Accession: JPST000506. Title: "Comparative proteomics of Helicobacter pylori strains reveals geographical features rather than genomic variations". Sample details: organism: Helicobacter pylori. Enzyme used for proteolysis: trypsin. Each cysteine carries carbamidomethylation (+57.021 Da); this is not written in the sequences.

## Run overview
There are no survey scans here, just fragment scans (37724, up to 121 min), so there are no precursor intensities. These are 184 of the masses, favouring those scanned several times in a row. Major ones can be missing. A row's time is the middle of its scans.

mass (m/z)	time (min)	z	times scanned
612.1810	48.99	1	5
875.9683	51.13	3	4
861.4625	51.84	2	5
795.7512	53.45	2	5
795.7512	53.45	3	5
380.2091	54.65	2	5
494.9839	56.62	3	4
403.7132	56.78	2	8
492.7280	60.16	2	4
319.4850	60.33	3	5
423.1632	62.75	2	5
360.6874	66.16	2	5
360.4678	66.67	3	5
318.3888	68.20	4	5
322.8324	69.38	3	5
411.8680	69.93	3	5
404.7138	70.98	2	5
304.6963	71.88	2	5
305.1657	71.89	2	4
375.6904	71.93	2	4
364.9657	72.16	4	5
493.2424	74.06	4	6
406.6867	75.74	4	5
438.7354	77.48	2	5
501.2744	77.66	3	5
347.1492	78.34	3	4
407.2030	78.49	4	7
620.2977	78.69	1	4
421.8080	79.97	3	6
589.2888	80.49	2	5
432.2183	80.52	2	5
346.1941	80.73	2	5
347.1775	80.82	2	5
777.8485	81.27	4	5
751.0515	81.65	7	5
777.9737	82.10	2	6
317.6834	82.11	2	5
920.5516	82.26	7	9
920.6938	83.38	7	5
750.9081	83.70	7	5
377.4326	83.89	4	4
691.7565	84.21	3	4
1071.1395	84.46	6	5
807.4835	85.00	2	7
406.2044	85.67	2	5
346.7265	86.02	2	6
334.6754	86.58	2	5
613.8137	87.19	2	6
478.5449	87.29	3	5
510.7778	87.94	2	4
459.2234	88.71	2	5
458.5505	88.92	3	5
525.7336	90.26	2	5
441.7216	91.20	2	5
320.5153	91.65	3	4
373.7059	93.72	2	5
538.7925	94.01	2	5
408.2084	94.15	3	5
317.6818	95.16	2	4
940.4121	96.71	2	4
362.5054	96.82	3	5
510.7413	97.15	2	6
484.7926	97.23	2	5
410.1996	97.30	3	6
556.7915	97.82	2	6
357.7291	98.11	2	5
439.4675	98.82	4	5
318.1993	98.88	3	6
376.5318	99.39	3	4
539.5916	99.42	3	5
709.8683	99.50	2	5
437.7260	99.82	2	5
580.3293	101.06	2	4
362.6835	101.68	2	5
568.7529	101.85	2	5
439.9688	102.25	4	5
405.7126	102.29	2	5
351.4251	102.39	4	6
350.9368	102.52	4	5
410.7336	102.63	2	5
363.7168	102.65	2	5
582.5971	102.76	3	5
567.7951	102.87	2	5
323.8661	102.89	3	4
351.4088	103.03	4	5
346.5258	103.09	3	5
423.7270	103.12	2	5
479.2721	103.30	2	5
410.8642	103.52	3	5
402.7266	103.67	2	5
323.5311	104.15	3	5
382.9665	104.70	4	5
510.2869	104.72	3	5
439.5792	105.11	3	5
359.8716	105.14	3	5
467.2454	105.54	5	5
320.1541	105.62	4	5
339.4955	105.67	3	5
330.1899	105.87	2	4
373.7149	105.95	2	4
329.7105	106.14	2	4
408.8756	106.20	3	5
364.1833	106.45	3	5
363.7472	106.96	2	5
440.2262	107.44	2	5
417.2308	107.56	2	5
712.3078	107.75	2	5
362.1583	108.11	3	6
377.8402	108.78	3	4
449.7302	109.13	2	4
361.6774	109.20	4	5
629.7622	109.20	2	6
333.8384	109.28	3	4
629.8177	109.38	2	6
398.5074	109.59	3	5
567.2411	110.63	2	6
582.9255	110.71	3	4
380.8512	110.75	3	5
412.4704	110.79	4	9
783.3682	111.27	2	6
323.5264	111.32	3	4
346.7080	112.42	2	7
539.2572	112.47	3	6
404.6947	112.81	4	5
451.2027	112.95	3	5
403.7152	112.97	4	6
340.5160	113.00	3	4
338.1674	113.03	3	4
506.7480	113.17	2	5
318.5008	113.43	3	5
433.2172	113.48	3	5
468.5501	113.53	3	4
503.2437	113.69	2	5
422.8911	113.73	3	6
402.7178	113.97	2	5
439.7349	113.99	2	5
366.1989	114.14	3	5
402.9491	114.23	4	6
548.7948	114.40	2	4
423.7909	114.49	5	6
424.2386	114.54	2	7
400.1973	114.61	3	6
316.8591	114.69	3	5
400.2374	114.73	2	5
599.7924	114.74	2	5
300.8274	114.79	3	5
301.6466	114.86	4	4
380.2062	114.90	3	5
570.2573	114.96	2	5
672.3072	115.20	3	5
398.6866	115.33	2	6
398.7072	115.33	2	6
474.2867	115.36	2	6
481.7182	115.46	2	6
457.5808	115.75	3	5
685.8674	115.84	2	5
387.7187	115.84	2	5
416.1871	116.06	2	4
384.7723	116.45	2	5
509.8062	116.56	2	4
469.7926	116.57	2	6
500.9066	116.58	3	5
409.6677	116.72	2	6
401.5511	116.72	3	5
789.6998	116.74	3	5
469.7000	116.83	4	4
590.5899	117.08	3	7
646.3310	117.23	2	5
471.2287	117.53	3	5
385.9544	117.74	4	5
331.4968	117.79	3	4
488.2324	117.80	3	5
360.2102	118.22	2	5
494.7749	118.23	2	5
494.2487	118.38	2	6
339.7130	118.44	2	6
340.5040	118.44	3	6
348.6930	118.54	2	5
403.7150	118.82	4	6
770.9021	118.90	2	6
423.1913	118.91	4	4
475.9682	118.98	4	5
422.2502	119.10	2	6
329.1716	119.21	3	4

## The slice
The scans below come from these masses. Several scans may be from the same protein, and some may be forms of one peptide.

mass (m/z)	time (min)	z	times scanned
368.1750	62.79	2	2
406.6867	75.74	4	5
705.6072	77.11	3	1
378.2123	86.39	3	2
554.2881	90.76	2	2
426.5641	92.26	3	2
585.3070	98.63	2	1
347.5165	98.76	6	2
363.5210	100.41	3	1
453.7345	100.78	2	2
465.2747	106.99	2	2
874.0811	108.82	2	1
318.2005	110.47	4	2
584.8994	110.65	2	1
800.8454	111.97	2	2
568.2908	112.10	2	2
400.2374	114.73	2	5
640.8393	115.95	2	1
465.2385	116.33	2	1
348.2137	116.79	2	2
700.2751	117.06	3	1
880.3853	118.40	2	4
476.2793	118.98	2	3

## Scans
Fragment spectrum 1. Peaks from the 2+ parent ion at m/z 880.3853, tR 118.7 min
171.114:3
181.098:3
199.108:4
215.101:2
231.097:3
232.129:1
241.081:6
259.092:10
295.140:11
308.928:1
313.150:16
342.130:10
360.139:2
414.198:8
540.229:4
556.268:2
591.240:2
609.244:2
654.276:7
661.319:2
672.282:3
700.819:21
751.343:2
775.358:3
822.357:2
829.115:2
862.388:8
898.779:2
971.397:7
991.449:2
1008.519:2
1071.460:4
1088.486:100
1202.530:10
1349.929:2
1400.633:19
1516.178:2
Hits:
* EETPTNPESNKGDENV, near certain
Ion assignments:
TP-CO internal	171.11
TP-H2O internal	181.10
TP internal	199.11
y2-NH3	215.10
a2	231.10
y2	232.13
b2-H2O	241.08
b2	259.09
PTN-H2O internal	295.14
PTN internal	313.15
b3-H2O	342.13
b3	360.14
TPTN internal	414.20
b5-H2O	540.23
b6-H2O	654.28
y6	661.32
b6	672.28
y13^2	700.82
y14^2	751.34
y7	775.36
y8	862.39
y10-NH3	1071.46
y10	1088.49
y11	1202.53
y13	1400.63

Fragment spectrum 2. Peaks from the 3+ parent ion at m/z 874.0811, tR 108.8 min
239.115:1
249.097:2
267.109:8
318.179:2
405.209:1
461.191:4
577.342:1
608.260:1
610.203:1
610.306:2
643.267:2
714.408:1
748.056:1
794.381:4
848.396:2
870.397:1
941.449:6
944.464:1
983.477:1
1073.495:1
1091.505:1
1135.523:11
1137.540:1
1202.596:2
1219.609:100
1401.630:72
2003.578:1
Hits: none found

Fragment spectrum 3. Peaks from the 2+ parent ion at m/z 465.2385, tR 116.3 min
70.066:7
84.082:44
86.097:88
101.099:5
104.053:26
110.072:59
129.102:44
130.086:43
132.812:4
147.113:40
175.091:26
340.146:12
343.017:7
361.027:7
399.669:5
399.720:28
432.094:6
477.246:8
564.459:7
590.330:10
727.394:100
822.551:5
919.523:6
Hits:
* MAHLCGIK, near certain
Ion assignments:
K-NH3 immonium	84.08
L/I immonium	86.10
M immonium	104.05
H immonium	110.07
y1-H2O	129.10
y1-NH3	130.09
y1	147.11
a2	175.09
b3	340.15
y7^2	399.72
y4	477.25
y5	590.33
y6	727.39

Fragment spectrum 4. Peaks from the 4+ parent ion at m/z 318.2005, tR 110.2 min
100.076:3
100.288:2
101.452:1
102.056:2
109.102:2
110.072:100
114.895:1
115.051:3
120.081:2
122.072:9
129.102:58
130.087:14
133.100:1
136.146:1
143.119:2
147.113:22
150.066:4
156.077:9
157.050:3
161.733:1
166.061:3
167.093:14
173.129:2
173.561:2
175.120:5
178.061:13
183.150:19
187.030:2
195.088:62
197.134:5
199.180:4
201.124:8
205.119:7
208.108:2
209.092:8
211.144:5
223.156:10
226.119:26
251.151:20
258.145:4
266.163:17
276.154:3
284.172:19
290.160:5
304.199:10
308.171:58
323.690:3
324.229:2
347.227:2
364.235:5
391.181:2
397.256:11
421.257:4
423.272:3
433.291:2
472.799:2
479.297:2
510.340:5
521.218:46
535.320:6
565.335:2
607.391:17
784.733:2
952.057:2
Hits:
* GHLLNKPLLHK, near certain
Ion assignments:
H immonium	110.07
y1-H2O	129.10
y1-NH3	130.09
y1	147.11
a2	167.09
PL-CO internal	183.15
b2	195.09
PL internal	211.14
HL-CO internal	223.16
HL internal	251.15
y2-H2O	266.16
y2	284.17
b3-H2O	290.16
y5^2	304.20
b3	308.17
b6-NH3^2	323.69
PLL internal	324.23
HLL internal	364.24
y3	397.26
b4	421.26
y4	510.34
y5	607.39

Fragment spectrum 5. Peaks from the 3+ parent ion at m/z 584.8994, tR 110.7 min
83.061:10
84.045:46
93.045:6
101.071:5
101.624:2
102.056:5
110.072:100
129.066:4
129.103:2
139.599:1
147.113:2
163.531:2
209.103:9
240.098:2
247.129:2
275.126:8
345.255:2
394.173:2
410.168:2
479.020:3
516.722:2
Hits: unidentified

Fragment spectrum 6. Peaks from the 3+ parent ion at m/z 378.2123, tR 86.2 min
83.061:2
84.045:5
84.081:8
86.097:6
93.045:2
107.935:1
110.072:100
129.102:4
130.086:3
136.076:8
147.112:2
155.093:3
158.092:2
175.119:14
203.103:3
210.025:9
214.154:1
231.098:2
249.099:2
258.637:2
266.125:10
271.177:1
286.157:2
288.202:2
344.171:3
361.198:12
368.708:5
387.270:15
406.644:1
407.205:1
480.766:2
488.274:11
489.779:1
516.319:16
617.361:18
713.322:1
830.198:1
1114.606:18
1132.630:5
Hits:
* HQIHTEVLR, near certain
Ion assignments:
E-H2O immonium	84.05
L/I immonium	86.10
H immonium	110.07
y1-NH3	158.09
y1	175.12
TE-CO internal	203.10
TE internal	231.10
b2-NH3	249.10
b4^2	258.64
b2	266.13
y2-NH3	271.18
y2	288.20
b3-H2O	361.20
y6-H2O^2	368.71
y3	387.27
y5	617.36

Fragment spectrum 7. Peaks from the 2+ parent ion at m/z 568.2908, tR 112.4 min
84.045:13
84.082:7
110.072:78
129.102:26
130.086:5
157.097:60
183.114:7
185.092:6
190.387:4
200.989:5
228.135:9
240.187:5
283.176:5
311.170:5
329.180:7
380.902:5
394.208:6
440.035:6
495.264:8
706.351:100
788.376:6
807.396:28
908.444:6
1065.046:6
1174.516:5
Hits:
* VGATTPNSFNK, near certain
Ion assignments:
K-NH3 immonium	84.08
a2	129.10
y1-NH3	130.09
b2	157.10
b3	228.14
b4-H2O	311.17
b4	329.18
y4	495.26
y6	706.35
y7	807.40
y8	908.44

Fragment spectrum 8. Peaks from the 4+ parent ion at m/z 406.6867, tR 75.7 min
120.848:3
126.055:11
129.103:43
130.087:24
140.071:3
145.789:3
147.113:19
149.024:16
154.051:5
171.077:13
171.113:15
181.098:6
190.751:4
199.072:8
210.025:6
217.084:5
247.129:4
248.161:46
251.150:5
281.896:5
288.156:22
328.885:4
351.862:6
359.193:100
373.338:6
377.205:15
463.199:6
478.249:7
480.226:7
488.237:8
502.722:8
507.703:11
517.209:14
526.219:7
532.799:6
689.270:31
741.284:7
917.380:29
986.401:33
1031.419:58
Hits:
* ESSEHHLDNPTETK, very likely
Ion assignments:
y1-H2O	129.10
y1-NH3	130.09
y1	147.11
b2-H2O	199.07
b2	217.08
y2	248.16
HL internal	251.15
y5^2	288.16
y3-H2O	359.19
y3	377.21
y4	478.25
b6-H2O	689.27
b8-H2O	917.38
b9-H2O	1031.42

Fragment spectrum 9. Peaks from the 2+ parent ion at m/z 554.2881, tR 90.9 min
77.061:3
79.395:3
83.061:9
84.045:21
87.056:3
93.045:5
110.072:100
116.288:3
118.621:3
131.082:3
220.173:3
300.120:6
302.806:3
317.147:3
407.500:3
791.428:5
Hits:
* KKEELYPNS, toss-up
Ion assignments:
E-H2O immonium	84.05
N immonium	87.06
y3-NH3	300.12
y3	317.15
b6	791.43

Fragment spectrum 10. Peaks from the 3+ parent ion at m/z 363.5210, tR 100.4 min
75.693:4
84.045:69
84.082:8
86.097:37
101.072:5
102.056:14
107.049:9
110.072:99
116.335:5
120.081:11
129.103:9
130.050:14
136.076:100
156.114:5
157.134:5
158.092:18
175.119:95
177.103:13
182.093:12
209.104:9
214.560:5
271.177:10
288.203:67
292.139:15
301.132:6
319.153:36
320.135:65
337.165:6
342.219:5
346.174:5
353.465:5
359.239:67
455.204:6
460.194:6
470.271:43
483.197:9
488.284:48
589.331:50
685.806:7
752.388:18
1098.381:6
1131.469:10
Hits:
* QAHYTEALR, near certain
Ion assignments:
E-H2O immonium	84.05
L/I immonium	86.10
a1	101.07
E immonium	102.06
H immonium	110.07
Y immonium	136.08
y1-NH3	158.09
y1	175.12
b2-H2O	182.09
AH internal	209.10
y2-NH3	271.18
y2	288.20
b5-H2O^2	292.14
HY internal	301.13
b3-H2O	319.15
b3-NH3	320.14
b3	337.17
y3-NH3	342.22
y3	359.24
y4-H2O	470.27
b4-NH3	483.20
y4	488.28
y5	589.33
y6	752.39

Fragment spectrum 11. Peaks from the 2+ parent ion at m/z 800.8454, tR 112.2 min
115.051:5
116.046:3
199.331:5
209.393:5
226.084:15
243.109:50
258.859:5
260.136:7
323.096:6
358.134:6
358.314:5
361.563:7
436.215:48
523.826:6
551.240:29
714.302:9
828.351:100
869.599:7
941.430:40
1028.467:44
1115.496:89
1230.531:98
Hits:
* GANQDSSINYDSSSR, near certain
Ion assignments:
b3-NH3	226.08
b3	243.11
NQD internal	358.13
y4	436.22
y5	551.24
y6	714.30
y7	828.35
y8	941.43
y9	1028.47
y10	1115.50
y11	1230.53

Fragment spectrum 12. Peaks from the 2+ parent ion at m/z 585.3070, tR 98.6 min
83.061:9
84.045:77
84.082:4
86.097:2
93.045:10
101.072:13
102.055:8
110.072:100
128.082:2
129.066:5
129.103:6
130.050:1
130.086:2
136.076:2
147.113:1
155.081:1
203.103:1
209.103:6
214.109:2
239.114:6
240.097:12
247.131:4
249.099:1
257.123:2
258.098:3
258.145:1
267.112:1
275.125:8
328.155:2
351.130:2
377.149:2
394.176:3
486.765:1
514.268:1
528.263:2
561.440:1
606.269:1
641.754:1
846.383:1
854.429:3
Hits: no confident match

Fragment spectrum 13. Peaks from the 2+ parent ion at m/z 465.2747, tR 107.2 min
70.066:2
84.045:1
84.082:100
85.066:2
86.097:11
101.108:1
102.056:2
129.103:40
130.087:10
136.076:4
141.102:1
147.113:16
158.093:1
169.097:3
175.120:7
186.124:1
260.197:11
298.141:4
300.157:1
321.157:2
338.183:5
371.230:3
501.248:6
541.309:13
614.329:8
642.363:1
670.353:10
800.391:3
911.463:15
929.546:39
Hits:
* RVAVDELK, very likely
Ion assignments:
E-H2O immonium	84.05
K-NH3 immonium	84.08
L/I immonium	86.10
K immonium	101.11
E immonium	102.06
y1-H2O	129.10
y1-NH3	130.09
y1	147.11
y2	260.20
y3-H2O	371.23
b5	541.31
b6	670.35
prec	929.55

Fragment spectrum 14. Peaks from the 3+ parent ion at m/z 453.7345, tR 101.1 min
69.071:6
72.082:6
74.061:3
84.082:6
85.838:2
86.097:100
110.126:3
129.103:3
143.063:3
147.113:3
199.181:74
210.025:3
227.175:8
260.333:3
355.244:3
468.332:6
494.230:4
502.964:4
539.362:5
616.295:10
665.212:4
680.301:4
Hits: no reliable match

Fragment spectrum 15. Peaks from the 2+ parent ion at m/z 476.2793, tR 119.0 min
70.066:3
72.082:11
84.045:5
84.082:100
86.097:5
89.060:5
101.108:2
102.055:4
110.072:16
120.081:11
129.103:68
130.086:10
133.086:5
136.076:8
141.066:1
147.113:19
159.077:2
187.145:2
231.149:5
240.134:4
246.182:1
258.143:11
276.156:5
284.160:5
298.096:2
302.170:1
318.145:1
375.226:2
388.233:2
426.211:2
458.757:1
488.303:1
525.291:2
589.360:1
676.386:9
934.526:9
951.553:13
Hits:
* KFSTLVEK, near certain
Ion assignments:
V immonium	72.08
E-H2O immonium	84.05
K-NH3 immonium	84.08
L/I immonium	86.10
a1	101.11
E immonium	102.06
F immonium	120.08
y1-H2O	129.10
y1-NH3	130.09
y1	147.11
y2-H2O	258.14
y2	276.16
STL-H2O internal	284.16
STL internal	302.17
y3	375.23
y4	488.30
y5	589.36
y6	676.39
prec	951.55

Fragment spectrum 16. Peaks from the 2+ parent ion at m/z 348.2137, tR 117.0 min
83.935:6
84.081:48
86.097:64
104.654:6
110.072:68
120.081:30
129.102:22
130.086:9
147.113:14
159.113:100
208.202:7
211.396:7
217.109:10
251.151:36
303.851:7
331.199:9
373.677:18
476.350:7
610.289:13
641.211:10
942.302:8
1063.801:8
Hits: no confident match

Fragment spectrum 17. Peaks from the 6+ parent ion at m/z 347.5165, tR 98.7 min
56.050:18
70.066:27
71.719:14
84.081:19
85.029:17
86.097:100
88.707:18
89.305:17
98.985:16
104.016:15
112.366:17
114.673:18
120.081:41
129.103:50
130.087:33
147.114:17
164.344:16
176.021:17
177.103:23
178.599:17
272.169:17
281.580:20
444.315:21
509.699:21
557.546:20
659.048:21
Hits: no reliable match

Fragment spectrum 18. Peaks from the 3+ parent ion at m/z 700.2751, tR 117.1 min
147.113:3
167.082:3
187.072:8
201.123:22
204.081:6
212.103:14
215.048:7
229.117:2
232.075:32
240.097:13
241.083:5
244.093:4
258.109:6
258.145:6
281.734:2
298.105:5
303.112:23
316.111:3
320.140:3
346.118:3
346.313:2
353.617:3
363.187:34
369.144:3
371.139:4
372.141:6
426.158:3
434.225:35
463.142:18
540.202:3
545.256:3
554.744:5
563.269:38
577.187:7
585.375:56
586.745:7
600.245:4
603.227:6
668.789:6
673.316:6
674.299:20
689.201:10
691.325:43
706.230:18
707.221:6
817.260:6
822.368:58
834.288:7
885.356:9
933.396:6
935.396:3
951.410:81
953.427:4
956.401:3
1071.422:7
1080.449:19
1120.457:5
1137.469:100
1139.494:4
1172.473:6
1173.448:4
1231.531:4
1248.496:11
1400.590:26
Hits:
* ACACNEQQGEEMQEASEK, near certain
Ion assignments:
y1	147.11
GE internal	187.07
a2	204.08
b2	232.08
EQ-H2O internal	240.10
NE internal	244.09
EQ internal	258.11
y2-H2O	258.15
b3	303.11
ACN internal	346.12
y3	363.19
y4	434.23
b4	463.14
y5-H2O	545.26
y5	563.27
b5	577.19
y6-H2O	673.32
y6-NH3	674.30
b6-NH3	689.20
y6	691.33
b6	706.23
b7-NH3	817.26
y7	822.37
b7	834.29
y8-H2O	933.40
y8	951.41
y9	1080.45
y10-NH3	1120.46
y10	1137.47
y11-NH3	1248.50

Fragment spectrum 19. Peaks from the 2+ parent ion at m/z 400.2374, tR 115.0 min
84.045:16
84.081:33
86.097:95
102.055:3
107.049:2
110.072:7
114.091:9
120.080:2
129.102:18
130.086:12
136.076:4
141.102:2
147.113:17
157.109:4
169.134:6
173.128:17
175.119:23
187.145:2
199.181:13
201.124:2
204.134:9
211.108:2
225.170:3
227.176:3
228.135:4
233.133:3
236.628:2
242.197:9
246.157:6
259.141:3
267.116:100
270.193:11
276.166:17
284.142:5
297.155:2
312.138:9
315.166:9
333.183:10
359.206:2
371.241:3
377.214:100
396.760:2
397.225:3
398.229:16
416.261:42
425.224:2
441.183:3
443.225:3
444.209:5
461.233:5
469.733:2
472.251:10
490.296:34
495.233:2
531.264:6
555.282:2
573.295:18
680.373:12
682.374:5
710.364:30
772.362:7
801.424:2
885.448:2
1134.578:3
Hits:
* LLTPEAR, toss-up
* LITPNNK, long shot
Different peptides fit this precursor.
Ion assignments under the best match:
E-H2O immonium	84.05
L/I immonium	86.10
E immonium	102.06
y1-H2O	157.11
y1	175.12
a2	199.18
b2	227.18
y4^2	236.63
y2	246.16
y4	472.25
y5	573.30

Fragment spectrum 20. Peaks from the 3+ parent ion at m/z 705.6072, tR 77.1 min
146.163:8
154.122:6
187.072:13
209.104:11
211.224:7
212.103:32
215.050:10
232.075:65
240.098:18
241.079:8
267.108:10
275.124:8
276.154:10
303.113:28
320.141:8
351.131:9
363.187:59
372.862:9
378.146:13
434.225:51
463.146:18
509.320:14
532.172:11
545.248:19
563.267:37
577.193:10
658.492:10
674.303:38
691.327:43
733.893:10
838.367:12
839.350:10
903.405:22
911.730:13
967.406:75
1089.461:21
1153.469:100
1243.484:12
Against scan 18, this peptide measures about 16.00 Da heavier. The peaks in common include that scan's b2, b3, b4, b5, y3, y4, y5 and y6. Shifted by that mass: scan 18's y7 to 838.37, y8 to 967.41, y10 to 1153.47.
Hits:
* ACACNEQQGEEM[Oxidation]QEASEK, near certain
Ion assignments:
GE internal	187.07
y4-NH3^2	209.10
b2	232.08
y2	276.15
b3	303.11
y3	363.19
y4	434.23
b4	463.15
y5	563.27
b5	577.19
y6-NH3	674.30
y6	691.33
y7	838.37
y8-CH4SO	903.41
y8	967.41
y10	1153.47

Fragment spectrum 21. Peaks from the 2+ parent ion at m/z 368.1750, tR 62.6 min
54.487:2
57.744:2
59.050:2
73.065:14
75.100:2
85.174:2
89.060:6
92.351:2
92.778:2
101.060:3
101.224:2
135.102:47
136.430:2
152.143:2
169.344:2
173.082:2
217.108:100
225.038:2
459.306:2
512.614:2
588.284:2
Hits: none found

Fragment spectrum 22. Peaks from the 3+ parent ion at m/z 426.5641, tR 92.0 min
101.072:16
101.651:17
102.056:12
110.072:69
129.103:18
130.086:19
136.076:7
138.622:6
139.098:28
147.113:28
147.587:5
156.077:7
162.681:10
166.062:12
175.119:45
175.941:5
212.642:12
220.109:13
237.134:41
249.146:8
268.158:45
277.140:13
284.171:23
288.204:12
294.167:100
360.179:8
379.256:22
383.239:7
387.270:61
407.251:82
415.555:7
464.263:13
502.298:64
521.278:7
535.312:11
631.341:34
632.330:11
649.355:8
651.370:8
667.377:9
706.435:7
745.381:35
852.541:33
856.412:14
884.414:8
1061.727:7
Hits:
* VHGGIM[Oxidation]GNIVHK, near certain
Ion assignments:
H immonium	110.07
y1-H2O	129.10
y1-NH3	130.09
y1	147.11
b2	237.13
y2	284.17
y3	383.24
b5	464.26
y10^2	521.28

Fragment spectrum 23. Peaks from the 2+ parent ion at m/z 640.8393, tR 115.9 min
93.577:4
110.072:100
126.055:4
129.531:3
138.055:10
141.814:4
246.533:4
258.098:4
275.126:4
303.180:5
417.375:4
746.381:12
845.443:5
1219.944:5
Hits:
* ALNHVTINDQR, likely
Ion assignments:
H immonium	110.07
y2	303.18
y6	746.38
y7	845.44

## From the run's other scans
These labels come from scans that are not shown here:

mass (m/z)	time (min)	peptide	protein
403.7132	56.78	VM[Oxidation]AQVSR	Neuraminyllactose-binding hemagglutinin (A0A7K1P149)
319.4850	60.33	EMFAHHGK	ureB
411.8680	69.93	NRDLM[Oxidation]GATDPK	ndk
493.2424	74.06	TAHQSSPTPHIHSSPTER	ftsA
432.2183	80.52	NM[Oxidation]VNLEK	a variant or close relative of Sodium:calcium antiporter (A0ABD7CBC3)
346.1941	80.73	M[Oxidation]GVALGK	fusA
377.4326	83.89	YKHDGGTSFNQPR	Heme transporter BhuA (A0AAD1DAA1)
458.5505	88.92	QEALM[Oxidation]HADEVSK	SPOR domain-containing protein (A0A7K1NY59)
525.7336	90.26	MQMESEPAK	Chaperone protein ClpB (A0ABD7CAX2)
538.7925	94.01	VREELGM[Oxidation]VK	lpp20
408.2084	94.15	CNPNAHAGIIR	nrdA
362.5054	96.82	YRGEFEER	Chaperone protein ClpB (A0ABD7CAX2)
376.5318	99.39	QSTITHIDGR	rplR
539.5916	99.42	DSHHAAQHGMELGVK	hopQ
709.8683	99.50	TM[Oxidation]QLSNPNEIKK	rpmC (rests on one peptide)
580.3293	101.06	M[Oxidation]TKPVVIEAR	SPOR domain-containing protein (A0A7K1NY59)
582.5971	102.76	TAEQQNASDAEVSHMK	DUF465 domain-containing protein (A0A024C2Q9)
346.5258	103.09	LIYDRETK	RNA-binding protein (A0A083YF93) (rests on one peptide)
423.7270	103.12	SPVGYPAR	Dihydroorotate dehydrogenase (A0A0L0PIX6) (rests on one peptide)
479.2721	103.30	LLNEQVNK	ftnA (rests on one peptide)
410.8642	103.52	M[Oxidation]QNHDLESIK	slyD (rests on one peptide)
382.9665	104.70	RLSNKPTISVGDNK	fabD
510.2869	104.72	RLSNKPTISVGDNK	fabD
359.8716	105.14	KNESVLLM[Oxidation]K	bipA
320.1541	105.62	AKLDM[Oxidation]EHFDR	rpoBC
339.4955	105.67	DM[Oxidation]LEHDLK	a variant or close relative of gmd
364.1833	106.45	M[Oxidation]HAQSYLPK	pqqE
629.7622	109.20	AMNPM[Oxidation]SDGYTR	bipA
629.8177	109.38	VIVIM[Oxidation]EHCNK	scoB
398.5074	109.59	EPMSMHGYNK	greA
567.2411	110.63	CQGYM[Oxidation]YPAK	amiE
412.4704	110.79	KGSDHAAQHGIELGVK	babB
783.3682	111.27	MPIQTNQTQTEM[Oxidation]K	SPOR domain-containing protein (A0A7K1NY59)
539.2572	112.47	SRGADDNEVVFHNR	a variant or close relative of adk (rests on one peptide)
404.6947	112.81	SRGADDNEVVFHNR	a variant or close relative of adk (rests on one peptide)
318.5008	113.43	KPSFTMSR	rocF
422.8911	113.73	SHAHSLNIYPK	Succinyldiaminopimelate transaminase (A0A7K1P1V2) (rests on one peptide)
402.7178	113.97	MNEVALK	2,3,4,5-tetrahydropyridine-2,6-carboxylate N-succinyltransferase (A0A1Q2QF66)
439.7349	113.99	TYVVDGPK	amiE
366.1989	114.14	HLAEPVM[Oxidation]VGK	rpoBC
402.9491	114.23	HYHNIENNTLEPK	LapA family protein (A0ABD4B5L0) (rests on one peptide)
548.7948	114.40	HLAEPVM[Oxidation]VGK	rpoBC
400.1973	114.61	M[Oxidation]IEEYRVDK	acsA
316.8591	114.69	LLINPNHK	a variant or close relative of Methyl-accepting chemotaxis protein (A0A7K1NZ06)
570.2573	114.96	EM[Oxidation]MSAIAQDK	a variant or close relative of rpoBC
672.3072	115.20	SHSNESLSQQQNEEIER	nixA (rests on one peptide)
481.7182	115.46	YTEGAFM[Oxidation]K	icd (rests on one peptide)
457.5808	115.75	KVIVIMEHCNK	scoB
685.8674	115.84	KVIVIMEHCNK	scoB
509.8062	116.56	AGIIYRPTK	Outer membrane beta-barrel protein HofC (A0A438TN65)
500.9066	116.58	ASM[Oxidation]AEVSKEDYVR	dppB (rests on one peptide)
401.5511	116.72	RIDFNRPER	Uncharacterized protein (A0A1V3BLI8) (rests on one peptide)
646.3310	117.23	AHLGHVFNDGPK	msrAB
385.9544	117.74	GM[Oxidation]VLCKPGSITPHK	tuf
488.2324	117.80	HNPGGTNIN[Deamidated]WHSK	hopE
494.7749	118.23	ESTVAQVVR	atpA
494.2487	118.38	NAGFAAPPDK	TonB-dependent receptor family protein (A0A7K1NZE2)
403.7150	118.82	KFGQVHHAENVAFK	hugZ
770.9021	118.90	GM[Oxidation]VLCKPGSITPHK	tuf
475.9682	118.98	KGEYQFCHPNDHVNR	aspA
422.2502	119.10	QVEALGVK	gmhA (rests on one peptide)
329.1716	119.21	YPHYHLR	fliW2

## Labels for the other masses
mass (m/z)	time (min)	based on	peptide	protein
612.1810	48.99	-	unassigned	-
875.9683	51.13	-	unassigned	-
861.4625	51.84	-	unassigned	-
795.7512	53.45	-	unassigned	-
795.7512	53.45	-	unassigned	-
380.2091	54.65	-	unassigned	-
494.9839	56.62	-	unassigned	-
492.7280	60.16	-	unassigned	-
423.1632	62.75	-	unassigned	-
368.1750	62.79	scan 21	unassigned	-
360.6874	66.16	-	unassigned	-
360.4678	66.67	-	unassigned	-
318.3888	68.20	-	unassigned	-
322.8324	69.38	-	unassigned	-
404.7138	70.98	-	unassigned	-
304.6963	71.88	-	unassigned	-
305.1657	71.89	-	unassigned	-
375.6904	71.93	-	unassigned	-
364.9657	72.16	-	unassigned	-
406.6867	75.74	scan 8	ESSEHHLDNPTETK	Cag pathogenicity island protein (Q75XH1)
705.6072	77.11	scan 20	ACACNEQQGEEM[Oxidation]QEASEK	grpE
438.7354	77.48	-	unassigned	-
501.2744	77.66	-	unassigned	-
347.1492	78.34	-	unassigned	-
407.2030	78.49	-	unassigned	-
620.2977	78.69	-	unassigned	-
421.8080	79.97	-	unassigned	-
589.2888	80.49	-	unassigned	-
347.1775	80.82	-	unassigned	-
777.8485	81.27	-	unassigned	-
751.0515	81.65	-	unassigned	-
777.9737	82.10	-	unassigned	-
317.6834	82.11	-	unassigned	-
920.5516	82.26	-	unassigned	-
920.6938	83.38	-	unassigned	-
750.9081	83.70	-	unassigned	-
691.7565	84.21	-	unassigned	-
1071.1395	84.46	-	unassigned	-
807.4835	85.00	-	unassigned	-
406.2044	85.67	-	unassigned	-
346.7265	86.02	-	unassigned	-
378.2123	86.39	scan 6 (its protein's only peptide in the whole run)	HQIHTEVLR	queA (rests on one peptide)
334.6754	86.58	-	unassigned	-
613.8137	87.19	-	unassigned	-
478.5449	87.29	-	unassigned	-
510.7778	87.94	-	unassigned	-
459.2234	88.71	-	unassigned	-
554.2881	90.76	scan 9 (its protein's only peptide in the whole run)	KKEELYPNS (uncertain)	HrgA protein (A0ABD7CCY7), if the peptide is right (rests on one peptide)
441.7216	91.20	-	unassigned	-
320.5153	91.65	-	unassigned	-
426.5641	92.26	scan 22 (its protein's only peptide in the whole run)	VHGGIM[Oxidation]GNIVHK	SLC13 family permease (A0ABD7CB56) (rests on one peptide)
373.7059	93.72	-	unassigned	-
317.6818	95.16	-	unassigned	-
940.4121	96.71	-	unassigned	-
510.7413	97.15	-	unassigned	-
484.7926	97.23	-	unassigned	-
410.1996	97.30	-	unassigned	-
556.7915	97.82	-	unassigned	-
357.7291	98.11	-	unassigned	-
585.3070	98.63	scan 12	unassigned	-
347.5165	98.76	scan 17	unassigned	-
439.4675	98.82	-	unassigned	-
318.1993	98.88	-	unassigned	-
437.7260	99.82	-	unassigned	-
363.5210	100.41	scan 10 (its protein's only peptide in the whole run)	QAHYTEALR	Uncharacterized protein (A0A6F8EWI3) (rests on one peptide)
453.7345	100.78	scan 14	unassigned	-
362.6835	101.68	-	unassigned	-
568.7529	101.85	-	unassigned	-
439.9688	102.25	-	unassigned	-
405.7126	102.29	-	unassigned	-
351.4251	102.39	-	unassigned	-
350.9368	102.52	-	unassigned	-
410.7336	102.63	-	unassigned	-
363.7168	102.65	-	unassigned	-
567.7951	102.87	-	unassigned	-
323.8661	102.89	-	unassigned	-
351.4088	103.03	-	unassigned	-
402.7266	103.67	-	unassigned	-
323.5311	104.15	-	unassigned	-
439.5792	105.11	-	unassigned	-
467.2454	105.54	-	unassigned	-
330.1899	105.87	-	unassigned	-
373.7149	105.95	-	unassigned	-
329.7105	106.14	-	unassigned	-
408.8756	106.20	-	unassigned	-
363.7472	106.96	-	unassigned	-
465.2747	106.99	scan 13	RVAVDELK	CopG family transcriptional regulator (A0AB37V0A3)
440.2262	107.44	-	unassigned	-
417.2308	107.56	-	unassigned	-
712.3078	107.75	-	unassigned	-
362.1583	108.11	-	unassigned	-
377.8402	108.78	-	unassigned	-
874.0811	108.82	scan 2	unassigned	-
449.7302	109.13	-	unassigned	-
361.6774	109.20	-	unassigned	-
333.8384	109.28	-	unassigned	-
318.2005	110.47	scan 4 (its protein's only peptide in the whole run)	GHLLNKPLLHK	yaeE (rests on one peptide)
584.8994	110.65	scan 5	unassigned	-
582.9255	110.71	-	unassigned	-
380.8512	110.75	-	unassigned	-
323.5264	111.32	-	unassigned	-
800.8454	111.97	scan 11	GANQDSSINYDSSSR	CopG family transcriptional regulator (A0AB37V0A3)
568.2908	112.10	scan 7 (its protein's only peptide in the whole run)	VGATTPNSFNK	ligA (rests on one peptide)
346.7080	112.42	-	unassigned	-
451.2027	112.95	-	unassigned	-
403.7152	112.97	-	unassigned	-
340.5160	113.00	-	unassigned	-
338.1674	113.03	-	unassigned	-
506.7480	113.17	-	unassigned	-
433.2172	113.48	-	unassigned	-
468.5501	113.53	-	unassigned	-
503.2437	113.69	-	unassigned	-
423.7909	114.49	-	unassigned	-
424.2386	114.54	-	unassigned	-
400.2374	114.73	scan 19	LLTPEAR (only a guess)	Cag pathogenicity island protein (Q75XH1), if the peptide is right
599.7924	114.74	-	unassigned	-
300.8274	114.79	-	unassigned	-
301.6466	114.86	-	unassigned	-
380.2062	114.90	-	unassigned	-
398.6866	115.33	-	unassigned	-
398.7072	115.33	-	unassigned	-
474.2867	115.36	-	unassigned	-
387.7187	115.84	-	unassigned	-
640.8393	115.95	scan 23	ALNHVTINDQR (uncertain)	lpxE, if the peptide is right
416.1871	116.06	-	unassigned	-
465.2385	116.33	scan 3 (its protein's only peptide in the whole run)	MAHLCGIK	mqnC (rests on one peptide)
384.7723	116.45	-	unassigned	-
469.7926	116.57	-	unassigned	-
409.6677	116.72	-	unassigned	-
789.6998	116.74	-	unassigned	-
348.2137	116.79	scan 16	unassigned	-
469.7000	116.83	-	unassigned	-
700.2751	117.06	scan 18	ACACNEQQGEEMQEASEK	grpE
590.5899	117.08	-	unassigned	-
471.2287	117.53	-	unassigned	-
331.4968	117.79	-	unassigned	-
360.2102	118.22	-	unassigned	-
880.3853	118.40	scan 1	EETPTNPESNKGDENV	nuoI
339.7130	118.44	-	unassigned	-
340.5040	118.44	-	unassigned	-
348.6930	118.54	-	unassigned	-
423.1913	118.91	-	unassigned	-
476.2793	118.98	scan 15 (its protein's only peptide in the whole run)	KFSTLVEK	Dentin sialophosphopreproprotein (A0A2T6VMQ7) (rests on one peptide)

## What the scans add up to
- Scans 11 and 13: 2 peptides of CopG family transcriptional regulator (EC547_02820, A0AB37V0A3). These scans cover residues 14-21 and 66-80 of its 81 residues.